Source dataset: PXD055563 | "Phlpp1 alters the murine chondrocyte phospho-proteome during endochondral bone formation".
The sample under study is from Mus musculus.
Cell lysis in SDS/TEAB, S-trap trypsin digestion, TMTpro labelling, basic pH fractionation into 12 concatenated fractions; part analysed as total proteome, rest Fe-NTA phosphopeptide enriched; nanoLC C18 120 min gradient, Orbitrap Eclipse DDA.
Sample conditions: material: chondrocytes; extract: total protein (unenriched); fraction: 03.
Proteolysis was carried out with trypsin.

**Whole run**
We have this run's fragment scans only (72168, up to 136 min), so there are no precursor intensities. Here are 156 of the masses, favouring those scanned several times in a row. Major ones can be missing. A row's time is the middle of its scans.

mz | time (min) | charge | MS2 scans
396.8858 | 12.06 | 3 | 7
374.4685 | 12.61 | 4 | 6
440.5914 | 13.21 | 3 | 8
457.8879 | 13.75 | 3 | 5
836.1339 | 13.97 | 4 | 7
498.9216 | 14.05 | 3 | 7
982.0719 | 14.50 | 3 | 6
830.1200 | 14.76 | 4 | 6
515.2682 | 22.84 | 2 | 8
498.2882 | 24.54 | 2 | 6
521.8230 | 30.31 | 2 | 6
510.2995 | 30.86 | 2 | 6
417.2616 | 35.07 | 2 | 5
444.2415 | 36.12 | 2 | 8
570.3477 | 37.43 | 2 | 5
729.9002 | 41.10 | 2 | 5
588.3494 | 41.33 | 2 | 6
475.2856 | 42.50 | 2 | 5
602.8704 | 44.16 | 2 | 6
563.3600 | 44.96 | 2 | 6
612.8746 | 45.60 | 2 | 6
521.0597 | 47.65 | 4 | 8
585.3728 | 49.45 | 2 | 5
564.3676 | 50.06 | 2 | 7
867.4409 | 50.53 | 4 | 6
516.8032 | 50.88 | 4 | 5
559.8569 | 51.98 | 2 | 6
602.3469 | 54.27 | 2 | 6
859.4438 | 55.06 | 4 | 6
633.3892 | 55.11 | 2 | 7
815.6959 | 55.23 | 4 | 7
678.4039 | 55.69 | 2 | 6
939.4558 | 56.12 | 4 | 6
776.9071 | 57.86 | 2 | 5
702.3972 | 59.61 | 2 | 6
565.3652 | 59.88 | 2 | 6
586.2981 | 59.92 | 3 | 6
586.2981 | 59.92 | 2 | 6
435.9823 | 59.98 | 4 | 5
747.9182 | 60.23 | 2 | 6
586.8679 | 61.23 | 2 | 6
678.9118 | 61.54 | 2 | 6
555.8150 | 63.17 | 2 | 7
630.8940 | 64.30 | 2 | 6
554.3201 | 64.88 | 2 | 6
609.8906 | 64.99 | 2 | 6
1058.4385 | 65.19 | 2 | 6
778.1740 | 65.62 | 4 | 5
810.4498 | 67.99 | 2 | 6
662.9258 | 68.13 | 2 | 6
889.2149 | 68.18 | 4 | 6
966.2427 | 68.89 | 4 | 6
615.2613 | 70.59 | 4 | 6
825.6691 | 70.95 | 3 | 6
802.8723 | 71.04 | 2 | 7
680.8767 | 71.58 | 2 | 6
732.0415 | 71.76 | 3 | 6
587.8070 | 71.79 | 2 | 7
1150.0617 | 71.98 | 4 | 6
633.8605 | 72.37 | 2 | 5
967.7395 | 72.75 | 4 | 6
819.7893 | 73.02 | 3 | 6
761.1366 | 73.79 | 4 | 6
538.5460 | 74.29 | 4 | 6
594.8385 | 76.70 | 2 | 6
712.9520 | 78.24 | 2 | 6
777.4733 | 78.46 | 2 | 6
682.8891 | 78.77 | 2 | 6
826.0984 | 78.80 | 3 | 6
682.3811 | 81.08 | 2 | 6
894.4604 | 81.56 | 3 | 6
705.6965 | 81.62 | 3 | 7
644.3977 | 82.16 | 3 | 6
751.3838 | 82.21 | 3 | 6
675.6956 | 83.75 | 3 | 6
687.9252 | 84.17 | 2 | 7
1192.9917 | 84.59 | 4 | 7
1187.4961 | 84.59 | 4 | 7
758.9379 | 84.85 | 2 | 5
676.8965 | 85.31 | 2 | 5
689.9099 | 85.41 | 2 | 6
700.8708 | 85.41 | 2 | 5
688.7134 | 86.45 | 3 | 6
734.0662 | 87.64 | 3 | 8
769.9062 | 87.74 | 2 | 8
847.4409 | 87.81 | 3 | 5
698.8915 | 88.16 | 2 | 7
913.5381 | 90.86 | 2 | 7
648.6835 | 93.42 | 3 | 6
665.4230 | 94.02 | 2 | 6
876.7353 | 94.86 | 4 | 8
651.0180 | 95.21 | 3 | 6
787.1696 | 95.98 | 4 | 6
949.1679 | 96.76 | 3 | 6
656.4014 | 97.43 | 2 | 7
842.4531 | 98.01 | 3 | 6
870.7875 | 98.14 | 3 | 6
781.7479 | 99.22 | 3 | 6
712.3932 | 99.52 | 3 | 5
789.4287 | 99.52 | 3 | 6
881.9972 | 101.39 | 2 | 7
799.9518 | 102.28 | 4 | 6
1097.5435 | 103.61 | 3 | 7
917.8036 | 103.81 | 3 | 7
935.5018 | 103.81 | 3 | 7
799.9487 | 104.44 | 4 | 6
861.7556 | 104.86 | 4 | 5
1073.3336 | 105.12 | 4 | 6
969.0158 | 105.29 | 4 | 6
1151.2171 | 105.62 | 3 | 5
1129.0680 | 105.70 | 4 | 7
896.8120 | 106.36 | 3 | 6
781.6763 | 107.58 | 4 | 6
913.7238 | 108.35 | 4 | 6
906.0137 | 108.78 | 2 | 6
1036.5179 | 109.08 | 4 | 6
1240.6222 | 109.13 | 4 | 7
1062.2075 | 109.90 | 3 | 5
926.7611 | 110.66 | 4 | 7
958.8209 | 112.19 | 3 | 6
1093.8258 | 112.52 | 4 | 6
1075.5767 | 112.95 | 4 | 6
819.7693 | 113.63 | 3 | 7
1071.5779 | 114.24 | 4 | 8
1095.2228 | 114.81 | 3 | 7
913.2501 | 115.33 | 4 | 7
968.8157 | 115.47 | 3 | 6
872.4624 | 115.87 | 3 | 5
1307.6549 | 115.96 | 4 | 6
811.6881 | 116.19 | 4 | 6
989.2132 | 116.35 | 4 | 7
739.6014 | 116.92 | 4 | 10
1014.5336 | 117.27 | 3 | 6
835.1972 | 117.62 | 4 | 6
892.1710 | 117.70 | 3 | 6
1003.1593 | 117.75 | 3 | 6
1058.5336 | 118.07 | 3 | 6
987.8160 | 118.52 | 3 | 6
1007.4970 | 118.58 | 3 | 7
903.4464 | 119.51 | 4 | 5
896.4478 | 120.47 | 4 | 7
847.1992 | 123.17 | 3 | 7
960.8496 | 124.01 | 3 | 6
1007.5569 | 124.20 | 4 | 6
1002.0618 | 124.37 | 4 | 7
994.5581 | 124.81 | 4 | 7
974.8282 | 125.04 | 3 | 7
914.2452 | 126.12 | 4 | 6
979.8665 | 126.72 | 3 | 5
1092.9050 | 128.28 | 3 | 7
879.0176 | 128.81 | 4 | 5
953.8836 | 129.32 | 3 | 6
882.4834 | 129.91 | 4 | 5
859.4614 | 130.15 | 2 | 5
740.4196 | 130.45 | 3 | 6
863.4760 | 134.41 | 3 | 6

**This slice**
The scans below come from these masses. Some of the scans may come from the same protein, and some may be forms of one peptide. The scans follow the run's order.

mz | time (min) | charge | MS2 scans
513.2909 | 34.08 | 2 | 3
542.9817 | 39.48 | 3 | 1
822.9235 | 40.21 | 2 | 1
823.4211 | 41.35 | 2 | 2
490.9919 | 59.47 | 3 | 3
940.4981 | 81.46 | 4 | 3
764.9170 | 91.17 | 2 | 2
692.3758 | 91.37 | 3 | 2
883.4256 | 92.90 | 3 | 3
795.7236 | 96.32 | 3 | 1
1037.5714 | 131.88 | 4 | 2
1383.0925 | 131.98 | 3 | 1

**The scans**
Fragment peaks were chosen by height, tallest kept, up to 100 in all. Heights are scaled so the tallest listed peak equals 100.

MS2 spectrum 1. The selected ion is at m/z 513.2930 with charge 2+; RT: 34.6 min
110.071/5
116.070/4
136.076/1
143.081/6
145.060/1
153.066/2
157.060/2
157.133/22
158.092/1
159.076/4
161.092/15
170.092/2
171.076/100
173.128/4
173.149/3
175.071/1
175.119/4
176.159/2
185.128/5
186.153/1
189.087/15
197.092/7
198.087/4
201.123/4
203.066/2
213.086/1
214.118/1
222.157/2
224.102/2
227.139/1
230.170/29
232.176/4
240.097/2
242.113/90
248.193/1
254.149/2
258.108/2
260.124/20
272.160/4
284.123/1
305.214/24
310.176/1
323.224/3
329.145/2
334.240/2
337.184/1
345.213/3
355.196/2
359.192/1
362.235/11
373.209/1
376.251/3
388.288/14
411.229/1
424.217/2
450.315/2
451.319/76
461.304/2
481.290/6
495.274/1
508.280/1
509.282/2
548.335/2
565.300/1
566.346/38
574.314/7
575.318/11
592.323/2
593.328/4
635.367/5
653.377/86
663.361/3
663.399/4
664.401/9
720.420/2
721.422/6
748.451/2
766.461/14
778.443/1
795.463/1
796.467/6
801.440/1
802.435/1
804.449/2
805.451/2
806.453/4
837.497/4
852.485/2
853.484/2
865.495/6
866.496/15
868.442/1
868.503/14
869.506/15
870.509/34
Proposed sequence: TSALSDK(+304.21) - firm
Peaks accounted for:
| m/z | ion |
|---|---|
| 157.13 | internal AL-CO |
| 159.08 | internal SA |
| 161.09 | a2 |
| 171.08 | b2-H2O |
| 173.13 | internal LS-CO |
| 175.07 | internal SD-CO |
| 185.13 | internal AL |
| 189.09 | b2 |
| 201.12 | internal LS |
| 203.07 | internal SD |
| 242.11 | b3-H2O |
| 254.15 | internal SAL-H2O |
| 260.12 | b3 |
| 272.16 | internal SAL |
| 305.21 | cleaved tag |
| 345.21 | a4 |
| 355.20 | b4-H2O |
| 359.19 | internal SALS |
| 373.21 | b4 |
| 451.32 | y1 |
| 548.34 | y2-H2O |
| 566.35 | y2 |
| 635.37 | y3-H2O |
| 653.38 | y3 |
| 748.45 | y4-H2O |
| 766.46 | y4 |
| 837.50 | y5 |

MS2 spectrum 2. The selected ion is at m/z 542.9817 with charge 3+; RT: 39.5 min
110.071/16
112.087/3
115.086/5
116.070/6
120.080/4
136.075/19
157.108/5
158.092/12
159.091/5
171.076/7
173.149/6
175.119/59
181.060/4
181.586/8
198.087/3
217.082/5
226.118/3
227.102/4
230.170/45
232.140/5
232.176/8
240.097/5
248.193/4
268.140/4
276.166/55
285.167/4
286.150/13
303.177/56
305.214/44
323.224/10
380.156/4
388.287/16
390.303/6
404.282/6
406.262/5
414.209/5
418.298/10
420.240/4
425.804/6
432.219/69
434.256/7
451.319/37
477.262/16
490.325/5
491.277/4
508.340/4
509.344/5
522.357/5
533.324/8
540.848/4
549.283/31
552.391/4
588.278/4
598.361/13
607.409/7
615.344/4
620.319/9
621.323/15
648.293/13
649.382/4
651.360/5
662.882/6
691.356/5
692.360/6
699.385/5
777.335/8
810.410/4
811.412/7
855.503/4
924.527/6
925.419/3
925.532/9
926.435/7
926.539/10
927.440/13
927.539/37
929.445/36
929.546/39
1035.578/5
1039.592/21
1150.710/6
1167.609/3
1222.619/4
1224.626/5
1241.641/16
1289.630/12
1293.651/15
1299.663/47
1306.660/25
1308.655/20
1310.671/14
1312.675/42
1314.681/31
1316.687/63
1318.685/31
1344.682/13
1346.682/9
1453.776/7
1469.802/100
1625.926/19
Proposed sequence: (+304.21)-IK(+304.21)ETDEQR - firm
Peaks accounted for:
| m/z | ion |
|---|---|
| 112.09 | imm R-NH3 |
| 157.11 | y1-H2O |
| 158.09 | y1-NH3 |
| 175.12 | y1 |
| 285.17 | y2-H2O |
| 286.15 | y2-NH3 |
| 303.18 | y2 |
| 305.21 | cleaved tag |
| 390.30 | a1 |
| 414.21 | y3-H2O |
| 418.30 | b1 |
| 425.80 | b2^2+ |
| 432.22 | y3 |
| 490.33 | b3^2+ |
| 540.85 | b4^2+ |
| 598.36 | b5^2+ |
| 648.29 | y5 |
| 662.88 | b6^2+ |
| 777.34 | y6 |

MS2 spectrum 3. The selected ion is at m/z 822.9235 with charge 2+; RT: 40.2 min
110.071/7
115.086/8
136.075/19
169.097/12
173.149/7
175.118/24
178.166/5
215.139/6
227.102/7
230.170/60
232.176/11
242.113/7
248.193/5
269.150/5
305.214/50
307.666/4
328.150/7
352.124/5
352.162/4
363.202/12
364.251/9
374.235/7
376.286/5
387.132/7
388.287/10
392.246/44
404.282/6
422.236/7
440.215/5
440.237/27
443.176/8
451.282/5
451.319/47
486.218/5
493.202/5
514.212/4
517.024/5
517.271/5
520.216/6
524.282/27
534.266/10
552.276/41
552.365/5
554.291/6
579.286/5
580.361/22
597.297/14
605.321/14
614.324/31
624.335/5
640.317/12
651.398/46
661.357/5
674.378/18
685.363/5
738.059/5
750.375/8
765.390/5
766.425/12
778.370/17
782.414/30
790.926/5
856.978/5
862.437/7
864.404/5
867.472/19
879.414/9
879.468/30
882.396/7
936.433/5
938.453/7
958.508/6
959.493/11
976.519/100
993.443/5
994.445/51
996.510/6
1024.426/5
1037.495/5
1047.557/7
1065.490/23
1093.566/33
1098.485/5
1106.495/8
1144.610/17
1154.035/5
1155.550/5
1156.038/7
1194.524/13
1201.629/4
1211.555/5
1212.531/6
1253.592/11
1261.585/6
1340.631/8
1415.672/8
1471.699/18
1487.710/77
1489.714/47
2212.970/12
Proposed sequence: (+304.21)-SC(+57.02)PETDAEK(+304.21) - firm
Peaks accounted for:
| m/z | ion |
|---|---|
| 305.21 | cleaved tag |
| 328.15 | internal PET |
| 364.25 | a1 |
| 387.13 | internal C(+57.02)PE |
| 392.25 | b1 |
| 443.18 | internal PETD |
| 451.32 | y1 |
| 514.21 | internal PETDA |
| 524.28 | a2 |
| 534.27 | b2-H2O |
| 552.28 | b2 |
| 580.36 | y2 |
| 651.40 | y3 |
| 750.38 | a4 |
| 766.43 | y4 |
| 778.37 | b4 |
| 867.47 | y5 |
| 879.41 | b5 |
| 994.45 | b6 |
| 996.51 | y6 |
| 1065.49 | b7 |
| 1093.57 | y7 |
| 1194.52 | b8 |
| 1253.59 | y8 |

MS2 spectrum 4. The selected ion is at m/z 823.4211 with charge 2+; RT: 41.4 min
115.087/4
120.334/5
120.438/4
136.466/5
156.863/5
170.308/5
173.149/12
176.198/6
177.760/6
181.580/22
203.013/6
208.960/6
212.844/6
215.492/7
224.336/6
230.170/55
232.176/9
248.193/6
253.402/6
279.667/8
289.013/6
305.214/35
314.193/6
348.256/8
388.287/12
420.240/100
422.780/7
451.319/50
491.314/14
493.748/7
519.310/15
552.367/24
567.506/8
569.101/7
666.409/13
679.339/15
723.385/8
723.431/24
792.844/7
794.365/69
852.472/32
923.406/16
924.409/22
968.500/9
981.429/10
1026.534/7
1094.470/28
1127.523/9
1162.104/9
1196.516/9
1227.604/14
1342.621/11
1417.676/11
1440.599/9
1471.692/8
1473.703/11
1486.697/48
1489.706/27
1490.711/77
Proposed sequence: (+304.21)-DVC(+57.02)DEGNTK(+304.21) - firm
Peaks accounted for:
| m/z | ion |
|---|---|
| 305.21 | cleaved tag |
| 420.24 | b1 |
| 451.32 | y1 |
| 491.31 | a2 |
| 519.31 | b2 |
| 552.37 | y2 |
| 666.41 | y3 |
| 679.34 | b3 |
| 723.43 | y4 |
| 794.37 | b4 |
| 852.47 | y5 |
| 923.41 | b5 |
| 1094.47 | b7 |
| 1127.52 | y7 |

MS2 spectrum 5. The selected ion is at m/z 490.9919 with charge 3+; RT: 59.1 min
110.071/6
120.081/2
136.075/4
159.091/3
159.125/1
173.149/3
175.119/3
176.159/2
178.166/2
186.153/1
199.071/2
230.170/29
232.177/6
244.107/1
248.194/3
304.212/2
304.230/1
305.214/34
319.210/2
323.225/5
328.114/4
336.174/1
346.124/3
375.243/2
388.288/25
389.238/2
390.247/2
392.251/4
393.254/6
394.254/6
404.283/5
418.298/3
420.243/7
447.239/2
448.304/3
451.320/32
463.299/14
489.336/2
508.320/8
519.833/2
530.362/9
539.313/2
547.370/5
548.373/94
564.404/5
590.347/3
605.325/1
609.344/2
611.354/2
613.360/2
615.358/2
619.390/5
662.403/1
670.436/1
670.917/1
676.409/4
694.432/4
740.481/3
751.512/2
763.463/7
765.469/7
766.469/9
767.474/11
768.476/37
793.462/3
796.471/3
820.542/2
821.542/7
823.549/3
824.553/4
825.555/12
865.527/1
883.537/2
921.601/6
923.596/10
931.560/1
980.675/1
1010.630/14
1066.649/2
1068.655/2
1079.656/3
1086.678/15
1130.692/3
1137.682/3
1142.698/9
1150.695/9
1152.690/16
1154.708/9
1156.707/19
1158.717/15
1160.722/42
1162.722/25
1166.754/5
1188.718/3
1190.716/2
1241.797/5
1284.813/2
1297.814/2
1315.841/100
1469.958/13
Proposed sequence: no reliable match

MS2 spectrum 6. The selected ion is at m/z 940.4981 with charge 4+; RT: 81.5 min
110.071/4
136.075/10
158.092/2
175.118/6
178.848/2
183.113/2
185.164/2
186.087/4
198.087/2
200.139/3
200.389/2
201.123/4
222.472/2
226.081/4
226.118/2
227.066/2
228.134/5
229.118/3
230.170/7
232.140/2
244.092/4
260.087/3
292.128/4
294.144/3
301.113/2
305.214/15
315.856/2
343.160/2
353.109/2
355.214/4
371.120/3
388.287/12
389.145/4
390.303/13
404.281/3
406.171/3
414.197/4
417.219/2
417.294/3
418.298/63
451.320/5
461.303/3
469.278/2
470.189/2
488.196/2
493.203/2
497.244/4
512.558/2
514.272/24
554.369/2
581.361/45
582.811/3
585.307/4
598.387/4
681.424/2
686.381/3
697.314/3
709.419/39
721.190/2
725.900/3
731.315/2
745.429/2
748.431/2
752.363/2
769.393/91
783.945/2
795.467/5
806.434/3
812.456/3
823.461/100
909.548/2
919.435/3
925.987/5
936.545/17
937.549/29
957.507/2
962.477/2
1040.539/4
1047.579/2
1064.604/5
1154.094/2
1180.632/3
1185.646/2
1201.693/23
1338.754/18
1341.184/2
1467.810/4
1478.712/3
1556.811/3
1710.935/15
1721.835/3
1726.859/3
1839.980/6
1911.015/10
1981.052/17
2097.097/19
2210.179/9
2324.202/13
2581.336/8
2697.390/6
Proposed sequence: (+304.21)-IYQNIQDGSLDLNAAESGVQHK(+304.21)PSAPQGGR - firm
Peaks accounted for:
| m/z | ion |
|---|---|
| 110.07 | imm H |
| 136.08 | imm Y |
| 158.09 | y1-NH3 |
| 175.12 | y1 |
| 183.11 | internal SL-H2O |
| 186.09 | internal NA |
| 200.14 | internal NI-CO |
| 201.12 | internal SL |
| 226.12 | internal PQ |
| 228.13 | internal NI |
| 229.12 | internal LD |
| 232.14 | y2 |
| 244.09 | internal QD |
| 260.09 | internal DGS |
| 292.13 | internal YQ |
| 301.11 | internal QDG |
| 305.21 | cleaved tag |
| 343.16 | internal DLN |
| 390.30 | a1 |
| 406.17 | internal YQN |
| 414.20 | internal IQDG |
| 417.22 | y4 |
| 418.30 | b1 |
| 497.24 | y5-NH3 |
| 514.27 | y5 |
| 581.36 | b2 |
| 585.31 | y6 |
| 681.42 | a3 |
| 709.42 | b3 |
| 752.36 | y8-NH3 |
| 769.39 | y8 |
| 795.47 | a4 |
| 806.43 | b4-NH3 |
| 823.46 | b4 |
| 936.55 | b5 |
| 1047.58 | b6-NH3 |
| 1064.60 | b6 |
| 1201.69 | y9 |
| 1338.75 | y10 |
| 1981.05 | y17 |

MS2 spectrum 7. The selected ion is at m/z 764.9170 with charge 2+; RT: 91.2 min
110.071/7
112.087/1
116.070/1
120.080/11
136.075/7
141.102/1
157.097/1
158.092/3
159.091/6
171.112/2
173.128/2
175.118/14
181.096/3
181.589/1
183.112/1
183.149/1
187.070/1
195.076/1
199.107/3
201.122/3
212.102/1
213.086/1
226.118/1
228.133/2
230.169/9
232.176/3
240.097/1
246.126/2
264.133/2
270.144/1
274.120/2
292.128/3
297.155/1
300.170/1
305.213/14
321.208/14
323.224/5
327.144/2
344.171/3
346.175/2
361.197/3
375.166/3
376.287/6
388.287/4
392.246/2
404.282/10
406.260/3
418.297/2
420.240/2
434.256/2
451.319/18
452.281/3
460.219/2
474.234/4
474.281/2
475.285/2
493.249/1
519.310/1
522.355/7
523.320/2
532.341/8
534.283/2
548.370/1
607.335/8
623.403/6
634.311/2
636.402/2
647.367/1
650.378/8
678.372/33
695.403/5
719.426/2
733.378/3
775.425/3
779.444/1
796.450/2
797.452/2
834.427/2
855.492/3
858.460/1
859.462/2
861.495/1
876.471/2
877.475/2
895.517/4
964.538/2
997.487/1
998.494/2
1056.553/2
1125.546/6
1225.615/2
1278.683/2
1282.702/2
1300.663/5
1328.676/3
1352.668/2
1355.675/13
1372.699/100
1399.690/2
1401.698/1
Proposed sequence: (+304.21)-VQYTVC(+57.02)IWR - firm
Peaks accounted for:
| m/z | ion |
|---|---|
| 112.09 | imm R-NH3 |
| 136.08 | imm Y |
| 158.09 | y1-NH3 |
| 159.09 | imm W |
| 175.12 | y1 |
| 305.21 | cleaved tag |
| 344.17 | y2-NH3 |
| 361.20 | y2 |
| 376.29 | a1 |
| 404.28 | b1 |
| 474.23 | internal TVC(+57.02)I |
| 474.28 | y3 |
| 532.34 | b2 |
| 634.31 | y4 |
| 678.37 | b3-NH3 |
| 695.40 | b3 |
| 733.38 | y5 |
| 796.45 | b4 |
| 797.45 | b4 isotope |
| 834.43 | y6 |
| 895.52 | b5 |
| 997.49 | y7 |
| 1125.55 | y8 |

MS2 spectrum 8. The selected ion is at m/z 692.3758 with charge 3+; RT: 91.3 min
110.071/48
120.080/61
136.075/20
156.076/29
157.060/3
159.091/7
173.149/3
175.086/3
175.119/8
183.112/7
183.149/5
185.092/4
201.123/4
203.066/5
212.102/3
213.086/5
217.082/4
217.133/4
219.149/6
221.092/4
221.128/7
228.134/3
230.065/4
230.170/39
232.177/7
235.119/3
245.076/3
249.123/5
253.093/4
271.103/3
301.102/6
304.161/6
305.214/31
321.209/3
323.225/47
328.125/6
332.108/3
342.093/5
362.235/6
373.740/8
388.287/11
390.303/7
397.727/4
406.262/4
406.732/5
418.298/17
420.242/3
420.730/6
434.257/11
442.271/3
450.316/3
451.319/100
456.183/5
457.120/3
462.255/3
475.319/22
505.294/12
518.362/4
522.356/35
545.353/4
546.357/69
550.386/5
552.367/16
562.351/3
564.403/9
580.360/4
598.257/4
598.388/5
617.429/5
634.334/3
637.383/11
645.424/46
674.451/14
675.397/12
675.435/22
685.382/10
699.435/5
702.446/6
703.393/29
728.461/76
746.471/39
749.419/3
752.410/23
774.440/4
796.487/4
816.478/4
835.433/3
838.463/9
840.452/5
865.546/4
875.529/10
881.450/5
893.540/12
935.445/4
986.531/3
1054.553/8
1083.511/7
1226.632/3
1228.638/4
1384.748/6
Proposed sequence: (+304.21)-GLAVTFVSDEN(+0.98)DAK(+304.21) - firm
Peaks accounted for:
| m/z | ion |
|---|---|
| 120.08 | imm F |
| 183.11 | internal VT-H2O |
| 201.12 | internal VT |
| 203.07 | internal SD |
| 217.08 | internal DE-CO |
| 221.13 | internal TF-CO |
| 245.08 | internal DE |
| 249.12 | internal TF |
| 305.21 | cleaved tag |
| 332.11 | internal SDE |
| 362.24 | b1 |
| 451.32 | y1 |
| 475.32 | b2 |
| 518.36 | a3 |
| 522.36 | y2 |
| 546.36 | b3 |
| 617.43 | a4 |
| 637.38 | y3 |
| 645.42 | b4 |
| 728.46 | b5-H2O |
| 746.47 | b5 |
| 752.41 | y4 |
| 865.55 | a6 |
| 875.53 | b6-H2O |
| 881.45 | y5 |
| 893.54 | b6 |
| 1083.51 | y7 |

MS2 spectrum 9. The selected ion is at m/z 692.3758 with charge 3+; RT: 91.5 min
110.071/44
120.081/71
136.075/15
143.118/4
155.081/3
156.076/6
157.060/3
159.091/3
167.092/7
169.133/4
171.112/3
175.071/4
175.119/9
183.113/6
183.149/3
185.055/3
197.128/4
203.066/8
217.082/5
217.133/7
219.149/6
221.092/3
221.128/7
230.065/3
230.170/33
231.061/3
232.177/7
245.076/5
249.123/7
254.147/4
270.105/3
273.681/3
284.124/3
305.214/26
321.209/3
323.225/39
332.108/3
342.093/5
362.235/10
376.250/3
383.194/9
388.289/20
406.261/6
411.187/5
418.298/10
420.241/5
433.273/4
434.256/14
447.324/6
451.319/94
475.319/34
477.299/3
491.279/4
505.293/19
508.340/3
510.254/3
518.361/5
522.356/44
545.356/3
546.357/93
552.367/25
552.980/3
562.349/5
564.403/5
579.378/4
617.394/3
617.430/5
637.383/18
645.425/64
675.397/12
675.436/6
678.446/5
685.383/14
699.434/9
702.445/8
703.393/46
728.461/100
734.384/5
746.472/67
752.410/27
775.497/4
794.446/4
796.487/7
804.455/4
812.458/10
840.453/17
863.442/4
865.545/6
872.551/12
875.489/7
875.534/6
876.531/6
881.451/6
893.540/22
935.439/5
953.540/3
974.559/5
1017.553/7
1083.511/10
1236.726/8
Same precursor as scan 8 and at about the same time. The peaks in common include scan 8's b5, b6, y1, y2, y3, y4, y5 and y7.
Proposed sequence: (+304.21)-GLAVTFVSDEN(+0.98)DAK(+304.21) - firm
Peaks accounted for:
| m/z | ion |
|---|---|
| 120.08 | imm F |
| 143.12 | internal AV-CO |
| 171.11 | internal AV |
| 175.07 | internal SD-CO |
| 185.06 | internal SD-H2O |
| 203.07 | internal SD |
| 217.08 | internal DE-CO |
| 221.13 | internal TF-CO |
| 231.06 | internal N(+0.98)D |
| 245.08 | internal DE |
| 249.12 | internal TF |
| 305.21 | cleaved tag |
| 332.11 | internal SDE |
| 362.24 | b1 |
| 447.32 | a2 |
| 451.32 | y1 |
| 475.32 | b2 |
| 518.36 | a3 |
| 522.36 | y2 |
| 546.36 | b3 |
| 617.43 | a4 |
| 637.38 | y3 |
| 645.43 | b4 |
| 728.46 | b5-H2O |
| 746.47 | b5 |
| 752.41 | y4 |
| 863.44 | y5-H2O |
| 865.55 | a6 |
| 875.53 | b6-H2O |
| 876.53 | b6-H2O isotope |
| 881.45 | y5 |
| 893.54 | b6 |
| 1083.51 | y7 |

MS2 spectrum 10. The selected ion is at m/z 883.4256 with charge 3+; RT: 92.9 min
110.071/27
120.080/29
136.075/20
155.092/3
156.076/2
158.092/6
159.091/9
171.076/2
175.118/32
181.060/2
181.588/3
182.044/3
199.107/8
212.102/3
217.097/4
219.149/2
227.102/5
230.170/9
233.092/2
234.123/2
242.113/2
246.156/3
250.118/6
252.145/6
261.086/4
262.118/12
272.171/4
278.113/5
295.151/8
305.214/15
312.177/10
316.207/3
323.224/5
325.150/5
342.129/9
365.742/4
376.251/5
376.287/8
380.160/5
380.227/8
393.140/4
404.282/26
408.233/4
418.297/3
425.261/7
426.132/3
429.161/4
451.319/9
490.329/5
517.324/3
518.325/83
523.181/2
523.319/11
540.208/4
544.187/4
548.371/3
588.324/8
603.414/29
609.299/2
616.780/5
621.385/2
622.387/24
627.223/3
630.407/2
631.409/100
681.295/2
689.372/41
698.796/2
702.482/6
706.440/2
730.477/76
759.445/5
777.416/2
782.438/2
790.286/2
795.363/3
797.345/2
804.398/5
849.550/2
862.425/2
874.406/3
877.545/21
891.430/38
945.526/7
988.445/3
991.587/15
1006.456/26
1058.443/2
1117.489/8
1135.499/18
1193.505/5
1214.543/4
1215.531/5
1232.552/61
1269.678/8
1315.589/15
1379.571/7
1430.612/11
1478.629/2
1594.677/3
Proposed sequence: (+304.21)-VNIVFNYDM(+15.99)PEDSDTYLHR - firm
Peaks accounted for:
| m/z | ion |
|---|---|
| 110.07 | imm H |
| 120.08 | imm F |
| 136.08 | imm Y |
| 158.09 | y1-NH3 |
| 175.12 | y1 |
| 199.11 | internal PE-CO |
| 227.10 | internal PE |
| 234.12 | internal FN-CO |
| 250.12 | internal NY-CO |
| 262.12 | internal FN |
| 278.11 | internal NY |
| 295.15 | y2-NH3 |
| 305.21 | cleaved tag |
| 312.18 | y2 |
| 342.13 | internal PED |
| 376.29 | a1 |
| 393.14 | internal NYD |
| 404.28 | b1 |
| 408.23 | y3-NH3 |
| 425.26 | y3 |
| 426.13 | internal YDM(+15.99) |
| 429.16 | internal PEDS |
| 490.33 | a2 |
| 518.33 | b2 |
| 523.18 | internal YDM(+15.99)P |
| 540.21 | internal FNYD |
| 544.19 | internal PEDSD |
| 588.32 | y4 |
| 603.41 | a3 |
| 616.78 | y10^2+ |
| 631.41 | b3 |
| 681.30 | y11-H2O^2+ |
| 689.37 | y5 |
| 702.48 | a4 |
| 730.48 | b4 |
| 804.40 | y6 |
| 849.55 | a5 |
| 874.41 | y7-NH3 |
| 877.55 | b5 |
| 891.43 | y7 |
| 988.45 | y8-H2O |
| 991.59 | b6 |
| 1006.46 | y8 |
| 1117.49 | y9-H2O |
| 1135.50 | y9 |
| 1214.54 | y10-H2O |
| 1215.53 | y10-NH3 |
| 1232.55 | y10 |
| 1269.68 | b8 |
| 1315.59 | y11-CH4SO |
| 1430.61 | y12-CH4SO |
Probable second peptide in the scan: (+304.21)-AFVHWYVGEGM(+15.99)EEGEFSEAR/3 at m/z 884.08, with y2 246.16, b2 523.32, y5 609.30, b3 622.39, b4 759.45, y7 795.36, b5 945.53

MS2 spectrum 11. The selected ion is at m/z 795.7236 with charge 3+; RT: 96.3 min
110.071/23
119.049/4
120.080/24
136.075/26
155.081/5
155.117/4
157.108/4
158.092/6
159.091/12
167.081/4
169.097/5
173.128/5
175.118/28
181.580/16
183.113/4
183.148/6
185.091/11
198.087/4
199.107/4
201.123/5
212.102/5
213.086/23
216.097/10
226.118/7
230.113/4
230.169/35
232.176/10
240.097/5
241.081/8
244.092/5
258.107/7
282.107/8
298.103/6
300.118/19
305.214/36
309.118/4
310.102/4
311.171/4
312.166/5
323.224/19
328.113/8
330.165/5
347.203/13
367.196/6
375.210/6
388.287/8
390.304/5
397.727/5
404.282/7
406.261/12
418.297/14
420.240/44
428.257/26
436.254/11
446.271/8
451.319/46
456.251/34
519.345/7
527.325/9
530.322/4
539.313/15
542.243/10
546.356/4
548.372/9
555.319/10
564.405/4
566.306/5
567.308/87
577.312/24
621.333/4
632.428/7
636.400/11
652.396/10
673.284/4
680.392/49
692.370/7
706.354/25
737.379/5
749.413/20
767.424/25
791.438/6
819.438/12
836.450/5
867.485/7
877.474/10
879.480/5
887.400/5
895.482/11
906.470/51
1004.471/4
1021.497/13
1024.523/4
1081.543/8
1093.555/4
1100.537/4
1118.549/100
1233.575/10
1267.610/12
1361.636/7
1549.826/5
Proposed sequence: (+304.21)-DFLSQEGADPDSIEMVATR - firm
Peaks accounted for:
| m/z | ion |
|---|---|
| 120.08 | imm F |
| 157.11 | y1-H2O |
| 158.09 | y1-NH3 |
| 173.13 | internal LS-CO |
| 175.12 | y1 |
| 183.11 | internal LS-H2O |
| 185.09 | internal DP-CO |
| 198.09 | internal SQ-H2O |
| 201.12 | internal LS |
| 213.09 | internal DP |
| 216.10 | internal SQ |
| 230.11 | internal QE-CO |
| 240.10 | internal QE-H2O |
| 244.09 | internal GAD |
| 258.11 | internal QE |
| 282.11 | internal PDS-H2O |
| 300.12 | internal PDS |
| 305.21 | cleaved tag |
| 328.11 | internal DPD |
| 330.17 | internal SIE |
| 347.20 | y3 |
| 420.24 | b1 |
| 428.26 | y4-H2O |
| 446.27 | y4 |
| 539.31 | a2 |
| 542.24 | internal PDSIE |
| 567.31 | b2 |
| 577.31 | y5 |
| 652.40 | a3 |
| 673.28 | internal PDSIEM |
| 680.39 | b3 |
| 706.35 | y6 |
| 749.41 | b4-H2O |
| 767.42 | b4 |
| 819.44 | y7 |
| 867.49 | a5 |
| 877.47 | b5-H2O |
| 895.48 | b5 |
| 906.47 | y8 |
| 1004.47 | y9-NH3 |
| 1021.50 | y9 |
| 1024.52 | b6 |
| 1081.54 | b7 |
| 1100.54 | y10-H2O |
| 1118.55 | y10 |
| 1233.58 | y11 |
| 1267.61 | b9 |
| 1361.64 | y13 |

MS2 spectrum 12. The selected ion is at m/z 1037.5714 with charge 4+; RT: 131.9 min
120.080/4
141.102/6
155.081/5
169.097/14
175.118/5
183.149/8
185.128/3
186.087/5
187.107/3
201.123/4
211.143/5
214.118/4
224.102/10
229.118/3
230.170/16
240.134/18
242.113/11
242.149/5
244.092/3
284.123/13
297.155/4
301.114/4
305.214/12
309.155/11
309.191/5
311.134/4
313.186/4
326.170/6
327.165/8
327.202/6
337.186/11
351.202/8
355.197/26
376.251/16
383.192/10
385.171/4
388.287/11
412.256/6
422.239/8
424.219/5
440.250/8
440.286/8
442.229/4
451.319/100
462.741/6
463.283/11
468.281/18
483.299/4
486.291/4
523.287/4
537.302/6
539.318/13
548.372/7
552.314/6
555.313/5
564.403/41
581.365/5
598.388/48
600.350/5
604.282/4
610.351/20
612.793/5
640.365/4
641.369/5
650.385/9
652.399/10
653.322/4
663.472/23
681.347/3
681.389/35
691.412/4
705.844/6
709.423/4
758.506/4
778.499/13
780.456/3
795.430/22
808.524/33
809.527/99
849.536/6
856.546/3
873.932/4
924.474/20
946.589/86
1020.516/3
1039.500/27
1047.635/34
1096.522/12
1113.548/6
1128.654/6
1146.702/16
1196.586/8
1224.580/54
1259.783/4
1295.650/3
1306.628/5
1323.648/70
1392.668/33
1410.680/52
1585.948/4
Proposed sequence: (+304.21)-ASFANEDGQVSPGSLLLAGAIAGMPAASLVTPADVIK(+304.21) - firm
Peaks accounted for:
| m/z | ion |
|---|---|
| 120.08 | imm F |
| 141.10 | internal PA-CO |
| 155.08 | internal PG |
| 169.10 | internal PA |
| 185.13 | internal LA |
| 186.09 | internal AN |
| 187.11 | internal VS |
| 201.12 | internal SL |
| 224.10 | internal SPG-H2O |
| 240.13 | internal PAA |
| 242.11 | internal SPG |
| 242.15 | internal LAG |
| 244.09 | internal NE |
| 284.12 | internal PAD |
| 301.11 | internal DGQ |
| 305.21 | cleaved tag |
| 313.19 | internal LAGA |
| 327.17 | internal PAAS |
| 355.20 | internal PGSL |
| 376.25 | b1 |
| 383.19 | internal PADV |
| 385.17 | internal TPAD |
| 440.25 | internal PAASL |
| 451.32 | y1 |
| 463.28 | b2 |
| 468.28 | internal PGSLL |
| 539.32 | internal PAASLV |
| 564.40 | y2 |
| 581.37 | internal PGSLLL |
| 610.35 | b3 |
| 663.47 | y3 |
| 681.39 | b4 |
| 778.50 | y4 |
| 795.43 | b5 |
| 849.54 | y5 |
| 924.47 | b6 |
| 946.59 | y6 |
| 1039.50 | b7 |
| 1047.64 | y7 |
| 1096.52 | b8 |
| 1146.70 | y8 |
| 1196.59 | a9 |
| 1224.58 | b9 |
| 1259.78 | y9 |
| 1295.65 | a10 |
| 1306.63 | b10-NH3 |
| 1323.65 | b10 |
| 1392.67 | b11-H2O |
| 1410.68 | b11 |
| 1585.95 | y13 |

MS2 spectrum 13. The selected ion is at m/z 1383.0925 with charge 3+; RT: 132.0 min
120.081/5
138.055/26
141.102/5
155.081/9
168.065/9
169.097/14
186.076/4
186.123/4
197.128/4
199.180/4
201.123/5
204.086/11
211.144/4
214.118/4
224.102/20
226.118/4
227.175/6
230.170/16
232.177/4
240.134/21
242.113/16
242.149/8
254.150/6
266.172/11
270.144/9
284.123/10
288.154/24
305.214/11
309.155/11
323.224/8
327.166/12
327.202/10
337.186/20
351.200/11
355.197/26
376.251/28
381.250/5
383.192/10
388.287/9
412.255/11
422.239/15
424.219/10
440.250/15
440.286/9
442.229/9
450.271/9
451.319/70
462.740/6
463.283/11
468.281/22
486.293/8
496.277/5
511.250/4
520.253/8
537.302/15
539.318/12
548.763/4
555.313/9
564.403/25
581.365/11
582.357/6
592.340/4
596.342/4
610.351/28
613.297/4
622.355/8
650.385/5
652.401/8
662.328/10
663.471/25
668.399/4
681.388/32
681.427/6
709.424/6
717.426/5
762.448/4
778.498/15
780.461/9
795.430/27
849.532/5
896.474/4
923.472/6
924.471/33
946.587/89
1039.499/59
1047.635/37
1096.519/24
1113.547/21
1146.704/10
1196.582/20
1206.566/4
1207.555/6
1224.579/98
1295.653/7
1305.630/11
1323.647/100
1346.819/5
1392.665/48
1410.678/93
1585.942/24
The same neutral mass as scan 12, in a different charge state and at about the same time. Recurring here: scan 12's y2, y3, y4, y5, y6, y7, y8 and y13.
Proposed sequence: (+304.21)-ASFANEDGQVSPGSLLLAGAIAGMPAASLVTPADVIK(+304.21) - firm
Peaks accounted for:
| m/z | ion |
|---|---|
| 120.08 | imm F |
| 141.10 | internal PA-CO |
| 155.08 | internal PG |
| 169.10 | internal PA |
| 199.18 | internal LL-CO |
| 201.12 | internal SL |
| 224.10 | internal SPG-H2O |
| 227.18 | internal LL |
| 240.13 | internal PAA |
| 242.11 | internal SPG |
| 242.15 | internal LAG |
| 270.14 | internal TPA |
| 284.12 | internal PAD |
| 305.21 | cleaved tag |
| 327.17 | internal PAAS |
| 355.20 | internal PGSL |
| 376.25 | b1 |
| 383.19 | internal PADV |
| 440.25 | internal PAASL |
| 451.32 | y1 |
| 463.28 | b2 |
| 468.28 | internal PGSLL |
| 496.28 | internal PADVI |
| 539.32 | internal PAASLV |
| 564.40 | y2 |
| 581.37 | internal PGSLLL |
| 582.36 | a3 |
| 592.34 | b3-H2O |
| 610.35 | b3 |
| 663.47 | y3 |
| 681.39 | b4 |
| 709.42 | y11^2+ |
| 778.50 | y4 |
| 795.43 | b5 |
| 849.53 | y5 |
| 896.47 | a6 |
| 924.47 | b6 |
| 946.59 | y6 |
| 1039.50 | b7 |
| 1047.64 | y7 |
| 1096.52 | b8 |
| 1146.70 | y8 |
| 1196.58 | a9 |
| 1206.57 | b9-H2O |
| 1207.56 | b9-NH3 |
| 1224.58 | b9 |
| 1295.65 | a10 |
| 1305.63 | b10-H2O |
| 1323.65 | b10 |
| 1346.82 | y10 |
| 1392.67 | b11-H2O |
| 1410.68 | b11 |
| 1585.94 | y13 |

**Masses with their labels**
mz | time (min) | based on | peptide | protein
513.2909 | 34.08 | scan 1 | TSALSDK(+304.21) | GC of Bos taurus, a contaminant
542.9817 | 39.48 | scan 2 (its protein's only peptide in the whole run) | (+304.21)-IK(+304.21)ETDEQR | Ercc2 (rests on one peptide)
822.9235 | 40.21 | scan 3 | (+304.21)-SC(+57.02)PETDAEK(+304.21) | Crot
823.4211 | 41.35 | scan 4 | (+304.21)-DVC(+57.02)DEGNTK(+304.21) | GC of Bos taurus, a contaminant
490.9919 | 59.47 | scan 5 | unassigned | -
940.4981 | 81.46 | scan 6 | (+304.21)-IYQNIQDGSLDLNAAESGVQHK(+304.21)PSAPQGGR | Rab14
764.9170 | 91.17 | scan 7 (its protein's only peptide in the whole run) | (+304.21)-VQYTVC(+57.02)IWR | C4b (rests on one peptide)
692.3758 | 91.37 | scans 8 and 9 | (+304.21)-GLAVTFVSDEN(+0.98)DAK(+304.21) | Ddx39a
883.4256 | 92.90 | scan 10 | (+304.21)-VNIVFNYDM(+15.99)PEDSDTYLHR | Ddx39a
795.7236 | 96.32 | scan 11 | (+304.21)-DFLSQEGADPDSIEMVATR | Lamb2
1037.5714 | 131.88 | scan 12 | (+304.21)-ASFANEDGQVSPGSLLLAGAIAGMPAASLVTPADVIK(+304.21) | Slc25a13
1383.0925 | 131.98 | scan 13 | (+304.21)-ASFANEDGQVSPGSLLLAGAIAGMPAASLVTPADVIK(+304.21) | Slc25a13

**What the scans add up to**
- Scans 1 and 4: 2 peptides of Vitamin D-binding protein (GC, Q3MHN5, Bos taurus), a common contaminant. These scans cover residues 88-94 and 332-340 of its 474 residues.
- Scans 8, 9 and 10: 2 peptides of ATP-dependent RNA helicase DDX39A (Ddx39a, Q8VDW0). These scans cover residues 355-373 and 384-397 of its 427 residues.